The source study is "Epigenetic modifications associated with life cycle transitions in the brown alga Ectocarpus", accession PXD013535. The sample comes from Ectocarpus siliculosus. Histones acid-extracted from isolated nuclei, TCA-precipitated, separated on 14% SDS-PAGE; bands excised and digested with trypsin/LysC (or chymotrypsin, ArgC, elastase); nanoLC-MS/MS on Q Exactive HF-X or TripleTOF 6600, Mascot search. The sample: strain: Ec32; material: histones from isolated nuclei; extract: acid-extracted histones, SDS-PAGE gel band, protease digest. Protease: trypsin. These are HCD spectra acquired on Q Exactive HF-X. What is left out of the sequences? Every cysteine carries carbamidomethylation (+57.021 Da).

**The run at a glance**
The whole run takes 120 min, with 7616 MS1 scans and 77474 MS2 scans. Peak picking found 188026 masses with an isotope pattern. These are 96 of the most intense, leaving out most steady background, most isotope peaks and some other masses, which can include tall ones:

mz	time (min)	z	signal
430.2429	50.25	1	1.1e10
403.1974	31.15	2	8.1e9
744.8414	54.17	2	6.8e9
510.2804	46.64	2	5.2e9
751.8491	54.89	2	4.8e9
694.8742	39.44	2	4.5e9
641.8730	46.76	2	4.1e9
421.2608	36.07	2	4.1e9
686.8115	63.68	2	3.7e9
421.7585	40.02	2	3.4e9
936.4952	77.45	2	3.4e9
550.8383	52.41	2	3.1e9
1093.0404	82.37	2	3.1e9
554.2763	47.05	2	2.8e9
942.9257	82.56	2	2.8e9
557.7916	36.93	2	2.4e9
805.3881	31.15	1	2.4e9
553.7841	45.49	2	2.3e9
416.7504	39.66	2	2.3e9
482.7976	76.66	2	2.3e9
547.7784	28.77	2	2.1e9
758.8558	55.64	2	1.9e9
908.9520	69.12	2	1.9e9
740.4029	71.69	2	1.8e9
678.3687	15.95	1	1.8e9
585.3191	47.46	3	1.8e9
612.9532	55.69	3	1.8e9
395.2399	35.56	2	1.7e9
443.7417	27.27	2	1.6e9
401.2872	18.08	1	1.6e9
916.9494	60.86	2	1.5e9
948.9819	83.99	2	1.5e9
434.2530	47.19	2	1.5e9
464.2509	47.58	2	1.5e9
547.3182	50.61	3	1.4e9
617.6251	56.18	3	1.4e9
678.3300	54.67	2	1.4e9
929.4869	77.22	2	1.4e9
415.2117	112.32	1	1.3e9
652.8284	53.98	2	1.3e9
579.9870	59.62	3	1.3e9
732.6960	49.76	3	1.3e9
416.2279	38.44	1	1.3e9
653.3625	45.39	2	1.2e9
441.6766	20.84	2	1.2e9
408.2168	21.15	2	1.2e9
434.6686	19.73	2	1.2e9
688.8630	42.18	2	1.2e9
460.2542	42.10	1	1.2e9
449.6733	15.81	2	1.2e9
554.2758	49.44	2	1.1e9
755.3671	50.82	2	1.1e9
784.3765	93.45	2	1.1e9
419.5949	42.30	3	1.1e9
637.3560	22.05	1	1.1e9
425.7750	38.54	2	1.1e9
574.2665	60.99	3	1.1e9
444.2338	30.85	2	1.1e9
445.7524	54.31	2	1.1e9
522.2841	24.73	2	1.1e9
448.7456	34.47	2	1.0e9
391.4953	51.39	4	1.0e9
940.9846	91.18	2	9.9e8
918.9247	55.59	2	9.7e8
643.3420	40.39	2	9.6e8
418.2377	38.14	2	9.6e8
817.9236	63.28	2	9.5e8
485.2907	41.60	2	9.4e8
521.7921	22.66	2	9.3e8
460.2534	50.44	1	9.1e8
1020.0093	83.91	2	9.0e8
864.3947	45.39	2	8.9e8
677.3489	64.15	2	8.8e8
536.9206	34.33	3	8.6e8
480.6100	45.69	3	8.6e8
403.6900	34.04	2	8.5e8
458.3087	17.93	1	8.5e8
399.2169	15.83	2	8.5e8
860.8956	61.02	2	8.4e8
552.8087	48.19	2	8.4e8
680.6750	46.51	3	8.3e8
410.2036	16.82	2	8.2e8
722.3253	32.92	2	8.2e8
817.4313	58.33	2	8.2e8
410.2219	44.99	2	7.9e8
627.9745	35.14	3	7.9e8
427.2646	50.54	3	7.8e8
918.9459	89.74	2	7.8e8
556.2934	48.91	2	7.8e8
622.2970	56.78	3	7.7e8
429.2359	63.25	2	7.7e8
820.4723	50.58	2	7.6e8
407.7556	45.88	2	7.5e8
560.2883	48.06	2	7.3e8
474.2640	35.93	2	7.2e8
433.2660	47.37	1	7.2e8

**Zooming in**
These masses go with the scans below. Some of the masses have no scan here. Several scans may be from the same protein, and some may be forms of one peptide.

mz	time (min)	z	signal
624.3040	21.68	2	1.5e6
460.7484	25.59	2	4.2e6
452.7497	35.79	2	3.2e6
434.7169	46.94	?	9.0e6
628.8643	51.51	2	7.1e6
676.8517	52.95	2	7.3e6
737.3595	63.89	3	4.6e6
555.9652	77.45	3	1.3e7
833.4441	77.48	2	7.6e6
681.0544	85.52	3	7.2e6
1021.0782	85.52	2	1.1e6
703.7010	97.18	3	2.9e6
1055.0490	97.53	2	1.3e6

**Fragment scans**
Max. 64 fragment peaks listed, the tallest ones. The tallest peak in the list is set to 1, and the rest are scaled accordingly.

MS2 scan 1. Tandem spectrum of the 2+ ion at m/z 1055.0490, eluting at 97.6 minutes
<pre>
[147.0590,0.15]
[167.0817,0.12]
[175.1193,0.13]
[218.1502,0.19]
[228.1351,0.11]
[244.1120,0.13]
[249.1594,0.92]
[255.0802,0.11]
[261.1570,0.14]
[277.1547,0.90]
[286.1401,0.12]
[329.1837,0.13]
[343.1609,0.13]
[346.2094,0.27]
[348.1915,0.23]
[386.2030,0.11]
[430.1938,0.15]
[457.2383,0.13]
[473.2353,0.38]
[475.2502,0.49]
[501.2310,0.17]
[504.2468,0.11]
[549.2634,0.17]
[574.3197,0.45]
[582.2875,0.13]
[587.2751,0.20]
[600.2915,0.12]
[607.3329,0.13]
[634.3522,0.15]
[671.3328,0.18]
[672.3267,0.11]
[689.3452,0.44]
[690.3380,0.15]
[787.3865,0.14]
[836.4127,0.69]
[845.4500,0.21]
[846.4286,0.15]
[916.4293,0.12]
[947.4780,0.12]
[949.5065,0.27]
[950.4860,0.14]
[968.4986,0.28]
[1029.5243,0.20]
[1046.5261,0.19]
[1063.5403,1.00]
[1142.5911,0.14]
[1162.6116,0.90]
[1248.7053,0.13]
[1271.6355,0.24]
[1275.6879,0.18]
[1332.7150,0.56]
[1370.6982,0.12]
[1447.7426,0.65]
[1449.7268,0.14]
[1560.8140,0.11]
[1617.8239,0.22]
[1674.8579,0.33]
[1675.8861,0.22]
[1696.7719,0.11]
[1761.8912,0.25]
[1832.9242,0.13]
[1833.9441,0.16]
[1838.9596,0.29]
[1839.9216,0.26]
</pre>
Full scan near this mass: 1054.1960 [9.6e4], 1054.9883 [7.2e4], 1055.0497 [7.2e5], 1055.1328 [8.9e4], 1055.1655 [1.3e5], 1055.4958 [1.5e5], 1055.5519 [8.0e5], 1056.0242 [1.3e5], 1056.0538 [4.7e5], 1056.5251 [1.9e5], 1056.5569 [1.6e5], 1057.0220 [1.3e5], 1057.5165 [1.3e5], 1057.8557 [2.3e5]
Peptide matches:
1) YLASGGLDGLVNIFDVEQAK 99%
Protein: Uncharacterized protein (Esi_0076_0060, D8LSR1)
Ion assignments: 218.1502 y2, 346.2094 y3, 475.2502 y4, 574.3197 y5, 689.3452 y6, 836.4127 y7, 949.5065 y8, 1063.5403 y9, 1162.6116 y10, 1275.6879 y11, 1332.7150 y12, 1447.7426 y13, 1560.8140 y14, 1617.8239 y15, 1674.8579 y16, 1761.8912 y17, 1832.9242 y18, 277.1547 b2, 348.1915 b3, 549.2634 b6, 947.4780 b10, 329.1837 y3-NH3, 457.2383 y4-H2O, 671.3328 y6-H2O, 672.3267 y6-NH3, 1142.5911 b12-H2O, 249.1594 a2, 1046.5261 precursor-NH3++, 228.1351 NI internal, 261.1570 IF internal, 286.1401 GLD internal, 343.1609 GGLD internal

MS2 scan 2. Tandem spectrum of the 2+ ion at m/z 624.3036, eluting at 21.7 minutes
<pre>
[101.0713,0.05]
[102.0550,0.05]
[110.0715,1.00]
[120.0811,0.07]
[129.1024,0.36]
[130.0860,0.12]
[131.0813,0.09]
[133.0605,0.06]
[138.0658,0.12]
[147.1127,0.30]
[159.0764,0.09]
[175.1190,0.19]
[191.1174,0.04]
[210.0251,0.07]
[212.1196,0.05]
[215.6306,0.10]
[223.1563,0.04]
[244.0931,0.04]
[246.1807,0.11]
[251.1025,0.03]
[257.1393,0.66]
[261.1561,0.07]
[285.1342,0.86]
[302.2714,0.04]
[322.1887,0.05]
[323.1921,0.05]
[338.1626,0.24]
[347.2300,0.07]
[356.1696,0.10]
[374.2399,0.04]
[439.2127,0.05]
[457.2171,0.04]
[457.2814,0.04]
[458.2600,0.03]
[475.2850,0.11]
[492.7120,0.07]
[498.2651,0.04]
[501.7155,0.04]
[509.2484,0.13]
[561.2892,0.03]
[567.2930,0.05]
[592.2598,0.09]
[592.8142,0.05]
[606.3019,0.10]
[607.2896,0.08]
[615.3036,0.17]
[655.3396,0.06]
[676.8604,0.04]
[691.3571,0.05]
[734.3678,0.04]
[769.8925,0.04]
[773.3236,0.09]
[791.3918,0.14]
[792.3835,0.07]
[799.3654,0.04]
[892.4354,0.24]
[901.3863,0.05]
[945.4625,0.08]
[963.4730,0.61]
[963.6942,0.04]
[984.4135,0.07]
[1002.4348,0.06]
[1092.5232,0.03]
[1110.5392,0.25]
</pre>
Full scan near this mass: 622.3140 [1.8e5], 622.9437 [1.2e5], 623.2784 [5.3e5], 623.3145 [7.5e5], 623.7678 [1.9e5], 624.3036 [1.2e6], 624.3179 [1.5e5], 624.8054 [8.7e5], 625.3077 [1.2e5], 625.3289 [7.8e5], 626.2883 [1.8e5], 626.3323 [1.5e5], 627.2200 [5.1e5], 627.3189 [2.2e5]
Peptide matches:
1) HFATGGSDQTVK 99%
Protein: Uncharacterized protein (Esi_0076_0060, D8LSR1)
Ion assignments: 147.1127 y1, 246.1807 y2, 347.2300 y3, 475.2850 y4, 734.3678 y7, 791.3918 y8, 892.4354 y9, 963.4730 y10, 1110.5392 y11, 285.1342 b2, 356.1696 b3, 457.2171 b4, 773.3236 b8, 901.3863 b9, 1002.4348 b10, 501.7155 b10++, 129.1024 y1-H2O, 130.0860 y1-NH3, 457.2814 y4-H2O, 458.2600 y4-NH3, 945.4625 y10-H2O, 1092.5232 y11-H2O, 338.1626 b3-H2O, 439.2127 b4-H2O, 984.4135 b10-H2O, 492.7120 b10-H2O++, 257.1393 a2, 615.3036 precursor-H2O++, 131.0813 TG-CO internal, 159.0764 TG internal, 244.0931 DQ internal, 101.0713 immonium Q, 110.0715 immonium H, 120.0811 immonium F

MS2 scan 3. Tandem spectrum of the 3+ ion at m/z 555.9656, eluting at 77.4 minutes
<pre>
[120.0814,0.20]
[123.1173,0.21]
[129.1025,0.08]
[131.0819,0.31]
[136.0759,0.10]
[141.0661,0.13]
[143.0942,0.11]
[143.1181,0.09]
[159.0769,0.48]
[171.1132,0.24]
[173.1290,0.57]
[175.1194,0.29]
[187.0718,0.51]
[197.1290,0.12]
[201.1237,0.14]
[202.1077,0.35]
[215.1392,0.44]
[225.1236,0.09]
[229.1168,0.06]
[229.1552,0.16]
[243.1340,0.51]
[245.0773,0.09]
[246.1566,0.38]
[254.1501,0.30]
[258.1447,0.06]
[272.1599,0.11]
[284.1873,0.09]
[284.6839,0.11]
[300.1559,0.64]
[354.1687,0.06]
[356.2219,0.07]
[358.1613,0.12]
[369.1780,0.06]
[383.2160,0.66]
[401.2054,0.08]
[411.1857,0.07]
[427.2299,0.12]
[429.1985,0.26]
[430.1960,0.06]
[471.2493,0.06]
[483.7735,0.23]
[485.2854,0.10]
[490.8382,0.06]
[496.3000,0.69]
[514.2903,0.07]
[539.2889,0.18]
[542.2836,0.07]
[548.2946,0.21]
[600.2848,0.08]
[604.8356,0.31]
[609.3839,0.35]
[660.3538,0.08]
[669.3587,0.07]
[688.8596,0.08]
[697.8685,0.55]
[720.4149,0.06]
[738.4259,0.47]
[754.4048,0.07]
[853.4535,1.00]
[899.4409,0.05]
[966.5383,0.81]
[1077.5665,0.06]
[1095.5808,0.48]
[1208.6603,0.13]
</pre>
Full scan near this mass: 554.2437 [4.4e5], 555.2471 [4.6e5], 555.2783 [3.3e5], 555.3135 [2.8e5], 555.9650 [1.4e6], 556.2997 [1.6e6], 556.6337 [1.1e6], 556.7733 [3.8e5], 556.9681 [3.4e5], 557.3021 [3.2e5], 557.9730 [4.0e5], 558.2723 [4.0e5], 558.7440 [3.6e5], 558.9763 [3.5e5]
Peptide matches:
1) ASIGELELDEILHAR 99%
Protein: Band 7 domain-containing protein (Esi_0224_0002, D8LIQ8)
Ion assignments: 175.1194 y1, 246.1566 y2, 383.2160 y3, 496.3000 y4, 609.3839 y5, 738.4259 y6, 853.4535 y7, 427.2299 y7++, 966.5383 y8, 483.7735 y8++, 1095.5808 y9, 548.2946 y9++, 1208.6603 y10, 604.8356 y10++, 669.3587 y11++, 697.8685 y12++, 754.4048 y13++, 159.0769 b2, 272.1599 b3, 720.4149 y6-H2O, 1077.5665 y9-H2O, 539.2889 y9-H2O++, 660.3538 y11-H2O++, 688.8596 y12-H2O++, 141.0661 b2-H2O, 254.1501 b3-H2O, 131.0819 a2, 143.1181 IG-CO internal, 171.1132 IG internal, 173.1290 SI-CO internal, 187.0718 GE internal, 201.1237 SI internal, 215.1392 EL-CO internal, 225.1236 EL-H2O internal, 229.1168 LD internal, 243.1340 EL internal, 245.0773 DE internal, 258.1447 SIG internal, 300.1559 IGE internal, 358.1613 ELD internal, 429.1985 GELE internal, 471.2493 LELD internal

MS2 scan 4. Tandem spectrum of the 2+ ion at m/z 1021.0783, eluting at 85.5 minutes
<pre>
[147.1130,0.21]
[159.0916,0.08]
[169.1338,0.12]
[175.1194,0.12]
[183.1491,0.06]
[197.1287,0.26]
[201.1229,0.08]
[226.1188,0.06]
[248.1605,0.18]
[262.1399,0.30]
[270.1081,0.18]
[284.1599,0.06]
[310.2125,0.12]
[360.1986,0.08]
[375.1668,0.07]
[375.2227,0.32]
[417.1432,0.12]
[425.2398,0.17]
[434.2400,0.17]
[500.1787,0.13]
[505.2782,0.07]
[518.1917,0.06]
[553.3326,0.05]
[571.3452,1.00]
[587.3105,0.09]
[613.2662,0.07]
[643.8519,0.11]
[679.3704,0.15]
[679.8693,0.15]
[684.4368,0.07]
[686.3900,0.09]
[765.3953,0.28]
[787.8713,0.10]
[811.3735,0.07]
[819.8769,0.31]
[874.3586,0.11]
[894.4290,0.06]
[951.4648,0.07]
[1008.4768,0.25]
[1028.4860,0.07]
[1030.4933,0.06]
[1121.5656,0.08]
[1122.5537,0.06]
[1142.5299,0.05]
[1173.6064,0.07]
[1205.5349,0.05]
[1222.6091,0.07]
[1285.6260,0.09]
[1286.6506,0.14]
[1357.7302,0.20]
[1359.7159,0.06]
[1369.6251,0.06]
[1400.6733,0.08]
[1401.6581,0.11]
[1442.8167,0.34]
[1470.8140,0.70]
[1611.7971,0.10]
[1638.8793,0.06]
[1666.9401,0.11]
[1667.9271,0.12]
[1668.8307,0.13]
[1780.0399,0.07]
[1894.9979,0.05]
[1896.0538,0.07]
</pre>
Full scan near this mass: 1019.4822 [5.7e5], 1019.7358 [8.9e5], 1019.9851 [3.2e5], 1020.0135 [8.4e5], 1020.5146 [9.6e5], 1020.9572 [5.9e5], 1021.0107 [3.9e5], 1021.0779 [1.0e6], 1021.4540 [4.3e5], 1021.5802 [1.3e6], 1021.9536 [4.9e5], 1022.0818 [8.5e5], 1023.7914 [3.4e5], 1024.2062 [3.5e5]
Peptide matches:
1) LSSIERPGWFIAIPVIDK 99%
Protein: Band 7 domain-containing protein (Esi_0224_0002, D8LIQ8)
Ion assignments: 147.1130 y1, 262.1399 y2, 375.2227 y3, 571.3452 y5, 684.4368 y6, 201.1229 b2, 686.3900 b6, 1173.6064 b10, 587.3105 b10++, 643.8519 b11++, 1357.7302 b12, 679.3704 b12++, 1470.8140 b13, 1666.9401 b15, 1780.0399 b16, 553.3326 y5-H2O, 1442.8167 a13, 169.1338 PV-CO internal, 197.1287 PV internal, 310.2125 IPV internal, 425.2398 PVID internal, 159.0916 immonium W, 679.8693 b12++ iso1

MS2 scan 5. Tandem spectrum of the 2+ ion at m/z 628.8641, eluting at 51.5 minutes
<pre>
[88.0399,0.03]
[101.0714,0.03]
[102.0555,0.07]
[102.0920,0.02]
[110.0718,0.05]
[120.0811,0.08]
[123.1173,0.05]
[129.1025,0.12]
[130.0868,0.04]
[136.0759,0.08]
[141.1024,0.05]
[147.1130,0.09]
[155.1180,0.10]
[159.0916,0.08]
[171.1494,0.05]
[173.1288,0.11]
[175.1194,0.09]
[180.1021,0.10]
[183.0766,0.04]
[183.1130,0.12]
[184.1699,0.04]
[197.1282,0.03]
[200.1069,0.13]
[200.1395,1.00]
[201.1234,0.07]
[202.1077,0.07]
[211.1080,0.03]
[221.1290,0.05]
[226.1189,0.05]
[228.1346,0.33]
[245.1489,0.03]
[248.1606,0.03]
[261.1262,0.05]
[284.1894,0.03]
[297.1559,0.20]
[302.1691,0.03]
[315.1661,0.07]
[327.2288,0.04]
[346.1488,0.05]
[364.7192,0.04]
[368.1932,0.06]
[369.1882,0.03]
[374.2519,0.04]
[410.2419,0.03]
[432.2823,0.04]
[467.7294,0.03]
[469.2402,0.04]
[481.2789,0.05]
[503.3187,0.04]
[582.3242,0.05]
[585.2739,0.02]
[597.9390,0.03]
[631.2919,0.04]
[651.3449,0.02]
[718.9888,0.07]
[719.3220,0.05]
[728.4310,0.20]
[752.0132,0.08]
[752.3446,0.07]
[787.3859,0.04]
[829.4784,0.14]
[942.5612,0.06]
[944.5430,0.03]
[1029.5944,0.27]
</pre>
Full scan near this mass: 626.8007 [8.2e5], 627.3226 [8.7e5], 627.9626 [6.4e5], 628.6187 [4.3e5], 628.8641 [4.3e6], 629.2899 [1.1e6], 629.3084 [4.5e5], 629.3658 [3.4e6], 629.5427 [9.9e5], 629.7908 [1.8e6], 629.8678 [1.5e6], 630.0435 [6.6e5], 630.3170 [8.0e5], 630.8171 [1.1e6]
Peptide matches:
1) NISITPQAAITK 99%
Protein: Band 7 domain-containing protein (Esi_0224_0002, D8LIQ8)
Ion assignments: 147.1130 y1, 248.1606 y2, 432.2823 y4, 503.3187 y5, 728.4310 y7, 364.7192 y7++, 829.4784 y8, 942.5612 y9, 1029.5944 y10, 228.1346 b2, 315.1661 b3, 129.1025 y1-H2O, 130.0868 y1-NH3, 211.1080 b2-NH3, 297.1559 b3-H2O, 410.2419 b4-H2O, 200.1395 a2, 173.1288 IS-CO internal, 183.1130 IS-H2O internal, 201.1234 IS internal, 226.1189 PQ internal, 302.1691 SIT internal, 368.1932 PQAA internal, 481.2789 PQAAI internal, 582.3242 PQAAIT internal, 101.0714 immonium Q

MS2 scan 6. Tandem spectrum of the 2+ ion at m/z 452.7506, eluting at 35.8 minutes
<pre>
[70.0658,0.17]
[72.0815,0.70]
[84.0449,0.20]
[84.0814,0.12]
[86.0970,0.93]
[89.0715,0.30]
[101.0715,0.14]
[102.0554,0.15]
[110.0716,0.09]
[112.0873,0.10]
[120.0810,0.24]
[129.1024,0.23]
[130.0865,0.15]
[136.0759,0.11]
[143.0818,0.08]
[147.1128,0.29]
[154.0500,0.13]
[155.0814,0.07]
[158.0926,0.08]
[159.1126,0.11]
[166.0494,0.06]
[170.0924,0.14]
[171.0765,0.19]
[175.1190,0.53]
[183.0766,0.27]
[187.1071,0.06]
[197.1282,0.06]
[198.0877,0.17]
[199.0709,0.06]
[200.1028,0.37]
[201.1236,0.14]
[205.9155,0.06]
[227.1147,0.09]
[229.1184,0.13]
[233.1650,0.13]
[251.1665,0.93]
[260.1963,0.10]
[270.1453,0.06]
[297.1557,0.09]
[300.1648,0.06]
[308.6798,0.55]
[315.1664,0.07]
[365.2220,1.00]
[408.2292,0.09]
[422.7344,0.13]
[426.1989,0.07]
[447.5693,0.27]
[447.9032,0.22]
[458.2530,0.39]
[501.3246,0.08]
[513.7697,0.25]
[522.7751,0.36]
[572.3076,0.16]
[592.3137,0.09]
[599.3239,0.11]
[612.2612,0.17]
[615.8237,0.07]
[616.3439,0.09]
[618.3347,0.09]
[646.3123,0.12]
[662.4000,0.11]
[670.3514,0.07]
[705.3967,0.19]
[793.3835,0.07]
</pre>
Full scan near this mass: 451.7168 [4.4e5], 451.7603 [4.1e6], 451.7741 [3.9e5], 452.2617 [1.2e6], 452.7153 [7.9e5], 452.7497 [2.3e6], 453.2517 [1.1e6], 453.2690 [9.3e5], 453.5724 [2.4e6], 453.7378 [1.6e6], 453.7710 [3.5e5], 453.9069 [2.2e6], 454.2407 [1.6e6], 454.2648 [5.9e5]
Peptide matches:
1) AQLNSMIK 95%
Protein: Band 7 domain-containing protein (Esi_0224_0002, D8LIQ8)
Ion assignments: 147.1128 y1, 260.1963 y2, 592.3137 y5, 705.3967 y6, 200.1028 b2, 129.1024 y1-H2O, 130.0865 y1-NH3, 408.2292 y7-H2O++, 183.0766 b2-NH3, 84.0449 immonium Q-NH3, 84.0814 immonium K-NH3, 86.0970 immonium L/I, 101.0715 immonium Q

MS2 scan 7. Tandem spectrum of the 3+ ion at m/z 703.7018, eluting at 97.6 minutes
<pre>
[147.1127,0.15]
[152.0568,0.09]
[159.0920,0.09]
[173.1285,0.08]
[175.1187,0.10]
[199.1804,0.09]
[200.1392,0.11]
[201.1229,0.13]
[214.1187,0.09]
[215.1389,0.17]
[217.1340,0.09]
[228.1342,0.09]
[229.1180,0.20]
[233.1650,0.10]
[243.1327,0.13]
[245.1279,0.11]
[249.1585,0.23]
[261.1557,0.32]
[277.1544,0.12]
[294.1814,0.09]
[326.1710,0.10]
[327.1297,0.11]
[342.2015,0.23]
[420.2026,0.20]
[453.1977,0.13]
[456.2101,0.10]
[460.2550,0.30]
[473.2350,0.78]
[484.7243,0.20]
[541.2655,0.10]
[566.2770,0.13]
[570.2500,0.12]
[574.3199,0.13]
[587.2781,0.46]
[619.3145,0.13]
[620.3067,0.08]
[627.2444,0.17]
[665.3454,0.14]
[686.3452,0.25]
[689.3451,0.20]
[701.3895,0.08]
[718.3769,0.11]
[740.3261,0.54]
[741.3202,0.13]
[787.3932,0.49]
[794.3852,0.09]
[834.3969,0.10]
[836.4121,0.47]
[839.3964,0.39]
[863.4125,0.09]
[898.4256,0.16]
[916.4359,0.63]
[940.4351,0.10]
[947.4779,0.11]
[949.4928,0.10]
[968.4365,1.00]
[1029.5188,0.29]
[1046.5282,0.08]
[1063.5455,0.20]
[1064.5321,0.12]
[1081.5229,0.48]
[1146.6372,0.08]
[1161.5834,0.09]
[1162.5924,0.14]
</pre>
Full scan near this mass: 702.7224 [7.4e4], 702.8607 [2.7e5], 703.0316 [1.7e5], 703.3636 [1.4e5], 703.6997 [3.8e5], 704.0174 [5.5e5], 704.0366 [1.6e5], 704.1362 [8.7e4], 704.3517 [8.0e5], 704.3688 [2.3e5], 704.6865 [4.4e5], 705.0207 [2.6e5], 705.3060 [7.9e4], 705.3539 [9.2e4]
The same neutral mass as scan 1, in a different charge state and at about the same time. Shared peaks include that scan's b2, b10, y5, y6, y7, y8, y9 and y10.
Peptide matches:
1) YLASGGLDGLVNIFDVEQAK 90%
Protein: Uncharacterized protein (Esi_0076_0060, D8LSR1)
Ion assignments: 147.1127 y1, 574.3199 y5, 689.3451 y6, 836.4121 y7, 949.4928 y8, 1063.5455 y9, 1162.5924 y10, 277.1544 b2, 834.3969 b9, 947.4779 b10, 200.1392 y2-H2O, 201.1229 y2-NH3, 1046.5282 y9-NH3, 249.1585 a2

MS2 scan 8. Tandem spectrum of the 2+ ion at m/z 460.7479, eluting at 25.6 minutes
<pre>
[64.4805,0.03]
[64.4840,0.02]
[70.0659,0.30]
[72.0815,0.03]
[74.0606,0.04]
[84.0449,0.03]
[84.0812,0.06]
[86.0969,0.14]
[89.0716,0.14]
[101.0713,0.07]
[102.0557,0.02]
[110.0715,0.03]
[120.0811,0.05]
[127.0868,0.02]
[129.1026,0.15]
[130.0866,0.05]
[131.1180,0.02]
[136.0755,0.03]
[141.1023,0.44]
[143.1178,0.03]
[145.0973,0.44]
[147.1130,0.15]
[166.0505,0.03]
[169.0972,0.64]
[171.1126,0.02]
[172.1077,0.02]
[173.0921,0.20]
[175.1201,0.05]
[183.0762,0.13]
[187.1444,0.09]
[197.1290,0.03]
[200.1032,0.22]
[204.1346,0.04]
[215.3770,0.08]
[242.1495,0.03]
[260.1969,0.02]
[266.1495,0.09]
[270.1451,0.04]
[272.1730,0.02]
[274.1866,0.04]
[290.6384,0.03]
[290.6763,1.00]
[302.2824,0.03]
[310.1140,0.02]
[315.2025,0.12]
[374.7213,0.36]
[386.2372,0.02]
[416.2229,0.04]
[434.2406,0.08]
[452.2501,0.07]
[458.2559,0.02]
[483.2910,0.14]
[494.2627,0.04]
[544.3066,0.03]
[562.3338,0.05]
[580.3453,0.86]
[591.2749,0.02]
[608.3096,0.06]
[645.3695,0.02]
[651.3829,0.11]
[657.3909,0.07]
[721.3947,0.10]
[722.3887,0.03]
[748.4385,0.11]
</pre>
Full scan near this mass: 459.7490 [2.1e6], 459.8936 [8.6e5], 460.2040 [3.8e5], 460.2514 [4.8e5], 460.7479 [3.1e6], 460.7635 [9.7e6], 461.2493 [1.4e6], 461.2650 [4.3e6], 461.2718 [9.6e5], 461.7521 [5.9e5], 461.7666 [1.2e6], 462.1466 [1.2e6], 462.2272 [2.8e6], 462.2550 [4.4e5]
Against scan 6, the neutral mass is about 15.99 Da heavier. Recurring here: scan 6's b2, y1 and y2. Shifted by that mass: that scan's y5 to 608.3096, y6 to 721.3947.
Peptide matches:
1) AQLNSM[+15.9949]IK 90%
Protein: Band 7 domain-containing protein (Esi_0224_0002, D8LIQ8)
Ion assignments: 147.1130 y1, 260.1969 y2, 494.2627 y4, 608.3096 y5, 721.3947 y6, 200.1032 b2, 129.1026 y1-H2O, 130.0866 y1-NH3, 544.3066 y5-CH4SO, 591.2749 y5-NH3, 657.3909 y6-CH4SO, 416.2229 y7-H2O++, 183.0762 b2-NH3, 172.1077 a2, 84.0449 immonium Q-NH3, 84.0812 immonium K-NH3, 86.0969 immonium L/I, 101.0713 immonium Q
Another precursor seems to contribute: TAPAPPAPAK (2+), giving 173.0921 b2, 270.1451 b3, 315.2025 y3, 386.2372 y4, 483.2910 y5, 580.3453 y6, 651.3829 y7, 748.4385 y8

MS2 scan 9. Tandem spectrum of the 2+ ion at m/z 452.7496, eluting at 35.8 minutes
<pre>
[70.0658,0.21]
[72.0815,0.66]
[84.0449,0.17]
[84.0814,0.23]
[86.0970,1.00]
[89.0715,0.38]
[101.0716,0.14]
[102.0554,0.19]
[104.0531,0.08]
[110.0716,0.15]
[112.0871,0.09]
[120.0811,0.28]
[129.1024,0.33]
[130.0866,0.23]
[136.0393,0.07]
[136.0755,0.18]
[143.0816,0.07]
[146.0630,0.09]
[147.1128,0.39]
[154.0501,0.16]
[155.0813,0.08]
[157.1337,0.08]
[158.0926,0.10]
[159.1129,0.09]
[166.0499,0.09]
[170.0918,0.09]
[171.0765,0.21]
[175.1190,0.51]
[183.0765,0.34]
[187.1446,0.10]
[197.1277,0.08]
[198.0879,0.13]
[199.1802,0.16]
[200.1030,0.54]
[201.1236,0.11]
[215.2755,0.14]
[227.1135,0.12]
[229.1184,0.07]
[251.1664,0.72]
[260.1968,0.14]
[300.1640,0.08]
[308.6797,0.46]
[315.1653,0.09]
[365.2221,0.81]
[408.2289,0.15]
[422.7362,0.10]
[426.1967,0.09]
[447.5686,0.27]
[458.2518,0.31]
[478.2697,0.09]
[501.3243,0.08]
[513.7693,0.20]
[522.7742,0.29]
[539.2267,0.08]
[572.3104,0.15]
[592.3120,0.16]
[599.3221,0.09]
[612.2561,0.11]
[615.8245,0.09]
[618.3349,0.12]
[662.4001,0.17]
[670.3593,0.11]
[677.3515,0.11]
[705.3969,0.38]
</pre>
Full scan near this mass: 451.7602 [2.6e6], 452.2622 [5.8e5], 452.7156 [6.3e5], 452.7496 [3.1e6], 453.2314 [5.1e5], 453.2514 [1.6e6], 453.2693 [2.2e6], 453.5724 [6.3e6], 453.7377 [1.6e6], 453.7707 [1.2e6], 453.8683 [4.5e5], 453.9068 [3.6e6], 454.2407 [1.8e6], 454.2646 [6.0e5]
Same precursor as scan 6 and at about the same time. The peaks in common include scan 6's b2, y1, y2, y5 and y6.
Peptide matches:
1) AQLNSMIK 99%
Protein: Band 7 domain-containing protein (Esi_0224_0002, D8LIQ8)
Ion assignments: 147.1128 y1, 260.1968 y2, 478.2697 y4, 592.3120 y5, 705.3969 y6, 200.1030 b2, 129.1024 y1-H2O, 130.0866 y1-NH3, 408.2289 y7-H2O++, 183.0765 b2-NH3, 315.1653 LNS internal, 84.0449 immonium Q-NH3, 84.0814 immonium K-NH3, 86.0970 immonium L/I, 101.0716 immonium Q, 104.0531 immonium M

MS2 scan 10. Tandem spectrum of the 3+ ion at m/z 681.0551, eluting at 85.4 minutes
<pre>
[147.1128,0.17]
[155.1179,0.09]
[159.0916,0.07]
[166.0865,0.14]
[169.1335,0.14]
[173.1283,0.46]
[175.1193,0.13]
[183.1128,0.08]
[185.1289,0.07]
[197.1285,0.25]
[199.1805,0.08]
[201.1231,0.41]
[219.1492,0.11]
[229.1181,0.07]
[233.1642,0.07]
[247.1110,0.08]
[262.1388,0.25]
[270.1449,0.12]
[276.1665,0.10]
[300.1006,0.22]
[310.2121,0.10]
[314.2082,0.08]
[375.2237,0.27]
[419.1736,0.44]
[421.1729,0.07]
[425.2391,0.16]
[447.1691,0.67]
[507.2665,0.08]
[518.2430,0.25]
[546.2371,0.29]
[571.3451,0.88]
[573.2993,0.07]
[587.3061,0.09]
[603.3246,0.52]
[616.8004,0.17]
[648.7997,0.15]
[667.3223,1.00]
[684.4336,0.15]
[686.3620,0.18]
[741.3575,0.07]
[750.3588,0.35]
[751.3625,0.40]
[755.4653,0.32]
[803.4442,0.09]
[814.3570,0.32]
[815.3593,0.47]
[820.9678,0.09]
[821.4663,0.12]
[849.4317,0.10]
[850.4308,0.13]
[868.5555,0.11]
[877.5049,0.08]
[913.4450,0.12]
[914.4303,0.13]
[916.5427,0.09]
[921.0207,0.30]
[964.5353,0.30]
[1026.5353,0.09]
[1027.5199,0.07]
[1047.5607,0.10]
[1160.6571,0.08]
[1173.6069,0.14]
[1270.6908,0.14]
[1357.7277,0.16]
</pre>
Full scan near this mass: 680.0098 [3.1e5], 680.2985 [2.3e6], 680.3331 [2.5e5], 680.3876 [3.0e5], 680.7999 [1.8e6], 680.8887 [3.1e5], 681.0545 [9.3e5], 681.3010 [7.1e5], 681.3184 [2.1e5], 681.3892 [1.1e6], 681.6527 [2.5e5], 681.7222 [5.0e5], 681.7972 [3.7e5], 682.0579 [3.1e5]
The same neutral mass as scan 4, in a different charge state and at about the same time. Recurring here: scan 4's b10, b10++, b12, y1, y2, y3, y5 and y6.
Peptide matches:
1) LSSIERPGWFIAIPVIDK 99%
Protein: Band 7 domain-containing protein (Esi_0224_0002, D8LIQ8)
Ion assignments: 147.1128 y1, 262.1388 y2, 375.2237 y3, 571.3451 y5, 684.4336 y6, 755.4653 y7, 868.5555 y8, 820.9678 y14++, 877.5049 y15++, 921.0207 y16++, 964.5353 y17++, 201.1231 b2, 1026.5353 b9, 1173.6069 b10, 587.3061 b10++, 1357.7277 b12, 183.1128 b2-H2O, 270.1449 b3-H2O, 173.1283 a2, 310.2121 IPV internal, 425.2391 PVID internal, 159.0916 immonium W, 821.4663 y14++ iso1

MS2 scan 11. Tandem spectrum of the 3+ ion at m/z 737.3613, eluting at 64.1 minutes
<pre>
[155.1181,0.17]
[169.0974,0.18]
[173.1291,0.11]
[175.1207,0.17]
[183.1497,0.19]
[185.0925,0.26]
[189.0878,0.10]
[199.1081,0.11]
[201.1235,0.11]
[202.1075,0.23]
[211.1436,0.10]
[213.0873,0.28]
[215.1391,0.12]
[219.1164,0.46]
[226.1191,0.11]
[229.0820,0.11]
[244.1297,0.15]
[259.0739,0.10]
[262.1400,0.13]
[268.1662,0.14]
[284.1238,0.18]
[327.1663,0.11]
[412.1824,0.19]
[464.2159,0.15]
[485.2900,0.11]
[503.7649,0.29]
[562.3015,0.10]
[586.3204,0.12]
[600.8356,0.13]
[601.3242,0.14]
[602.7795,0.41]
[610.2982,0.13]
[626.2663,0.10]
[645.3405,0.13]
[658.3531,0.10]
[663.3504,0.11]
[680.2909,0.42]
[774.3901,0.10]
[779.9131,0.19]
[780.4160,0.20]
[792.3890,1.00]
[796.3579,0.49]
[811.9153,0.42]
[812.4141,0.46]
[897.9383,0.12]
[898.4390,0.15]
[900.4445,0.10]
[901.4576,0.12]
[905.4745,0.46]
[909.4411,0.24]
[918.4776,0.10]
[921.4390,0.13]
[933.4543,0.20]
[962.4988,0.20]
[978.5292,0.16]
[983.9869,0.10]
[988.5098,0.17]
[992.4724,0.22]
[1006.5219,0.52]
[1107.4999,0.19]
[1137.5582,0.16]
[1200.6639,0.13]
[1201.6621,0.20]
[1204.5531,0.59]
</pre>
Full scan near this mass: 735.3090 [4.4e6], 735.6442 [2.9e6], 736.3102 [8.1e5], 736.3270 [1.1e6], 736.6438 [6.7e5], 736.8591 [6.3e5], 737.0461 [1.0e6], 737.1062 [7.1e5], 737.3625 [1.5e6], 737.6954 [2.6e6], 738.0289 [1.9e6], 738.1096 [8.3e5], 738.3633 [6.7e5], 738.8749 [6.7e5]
Peptide matches:
1) RYEITEITPDAQISEAMDK 99%
Protein: Band 7 domain-containing protein (Esi_0224_0002, D8LIQ8)
Ion assignments: 262.1400 y2, 464.2159 y4, 680.2909 y6, 921.4390 y8, 992.4724 y9, 1107.4999 y10, 1204.5531 y11, 602.7795 y11++, 562.3015 b4, 663.3504 b5, 792.3890 b6, 905.4745 b7, 1006.5219 b8, 503.7649 b8++, 244.1297 y2-H2O, 645.3405 b5-H2O, 988.5098 b8-H2O, 900.4445 b16-H2O++, 978.5292 a8, 173.1291 IS-CO internal, 185.0925 PD-CO internal, 199.1081 TP internal, 201.1235 IS internal, 213.0873 PD internal, 215.1391 IT internal, 284.1238 PDA internal, 412.1824 PDAQ internal

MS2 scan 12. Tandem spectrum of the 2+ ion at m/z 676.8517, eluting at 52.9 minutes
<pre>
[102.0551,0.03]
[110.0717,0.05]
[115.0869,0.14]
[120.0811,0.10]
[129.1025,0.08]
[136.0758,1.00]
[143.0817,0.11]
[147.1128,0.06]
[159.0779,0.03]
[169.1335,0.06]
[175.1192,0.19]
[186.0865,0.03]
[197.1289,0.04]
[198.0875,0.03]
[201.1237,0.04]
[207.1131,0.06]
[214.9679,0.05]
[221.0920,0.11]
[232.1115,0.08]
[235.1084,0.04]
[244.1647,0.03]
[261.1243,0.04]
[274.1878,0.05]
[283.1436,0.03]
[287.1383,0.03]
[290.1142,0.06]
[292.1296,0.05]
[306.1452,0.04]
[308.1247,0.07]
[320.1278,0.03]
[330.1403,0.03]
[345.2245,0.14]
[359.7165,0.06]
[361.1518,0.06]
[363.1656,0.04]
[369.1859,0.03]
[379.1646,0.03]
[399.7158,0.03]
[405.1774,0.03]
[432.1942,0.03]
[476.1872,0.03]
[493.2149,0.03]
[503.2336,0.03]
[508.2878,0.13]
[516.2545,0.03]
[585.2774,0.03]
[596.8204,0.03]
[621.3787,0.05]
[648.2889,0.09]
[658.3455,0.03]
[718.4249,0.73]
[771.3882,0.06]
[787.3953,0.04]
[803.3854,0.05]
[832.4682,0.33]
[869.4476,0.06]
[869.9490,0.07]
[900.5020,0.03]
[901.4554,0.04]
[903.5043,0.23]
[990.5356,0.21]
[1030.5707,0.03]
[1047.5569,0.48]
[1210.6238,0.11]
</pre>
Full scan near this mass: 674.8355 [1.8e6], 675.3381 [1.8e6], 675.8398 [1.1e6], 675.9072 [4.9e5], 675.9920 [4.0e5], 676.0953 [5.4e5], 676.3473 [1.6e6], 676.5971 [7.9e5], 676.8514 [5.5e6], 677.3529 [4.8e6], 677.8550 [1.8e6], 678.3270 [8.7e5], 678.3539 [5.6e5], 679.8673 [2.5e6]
Peptide matches:
1) AAYGSANPLYAVR 99%
Protein: Band 7 domain-containing protein (Esi_0224_0002, D8LIQ8)
Ion assignments: 175.1192 y1, 274.1878 y2, 345.2245 y3, 508.2878 y4, 621.3787 y5, 718.4249 y6, 359.7165 y6++, 832.4682 y7, 903.5043 y8, 990.5356 y9, 1047.5569 y10, 1210.6238 y11, 143.0817 b2, 306.1452 b3, 363.1656 b4, 115.0869 a2, 159.0779 SA internal, 186.0865 AN internal, 207.1131 AY-CO internal, 221.0920 YG internal, 235.1084 AY internal, 290.1142 YGS-H2O internal, 292.1296 AYG internal, 308.1247 YGS internal, 330.1403 GSAN internal, 379.1646 AYGS internal, 136.0758 immonium Y

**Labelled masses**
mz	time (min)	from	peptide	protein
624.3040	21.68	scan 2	HFATGGSDQTVK	Uncharacterized protein (D8LSR1)
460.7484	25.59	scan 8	AQLNSM[+15.9949]IK	Band 7 domain-containing protein (D8LIQ8)
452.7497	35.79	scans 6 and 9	AQLNSMIK	Band 7 domain-containing protein (D8LIQ8)
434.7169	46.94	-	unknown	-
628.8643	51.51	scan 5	NISITPQAAITK	Band 7 domain-containing protein (D8LIQ8)
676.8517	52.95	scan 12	AAYGSANPLYAVR	Band 7 domain-containing protein (D8LIQ8)
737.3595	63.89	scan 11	RYEITEITPDAQISEAMDK	Band 7 domain-containing protein (D8LIQ8)
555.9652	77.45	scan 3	ASIGELELDEILHAR	Band 7 domain-containing protein (D8LIQ8)
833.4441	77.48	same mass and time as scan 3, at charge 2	ASIGELELDEILHAR	Band 7 domain-containing protein (D8LIQ8)
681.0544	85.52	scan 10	LSSIERPGWFIAIPVIDK	Band 7 domain-containing protein (D8LIQ8)
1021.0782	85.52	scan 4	LSSIERPGWFIAIPVIDK	Band 7 domain-containing protein (D8LIQ8)
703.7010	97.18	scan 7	YLASGGLDGLVNIFDVEQAK	Uncharacterized protein (D8LSR1)
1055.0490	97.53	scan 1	YLASGGLDGLVNIFDVEQAK	Uncharacterized protein (D8LSR1)

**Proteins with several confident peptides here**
- Scans 1, 2 and 7: 2 peptides of Uncharacterized protein (Esi_0076_0060, D8LSR1). These scans cover residues 151-170 and 235-246 of its 295 residues.
- Scans 3, 4, 5, 6, 8, 9, 10, 11 and 12: 6 peptides of Band 7 domain-containing protein (Esi_0224_0002, D8LIQ8). These scans cover residues 127-144, 155-166, 187-199, 208-230 and 246-264 of its 426 residues.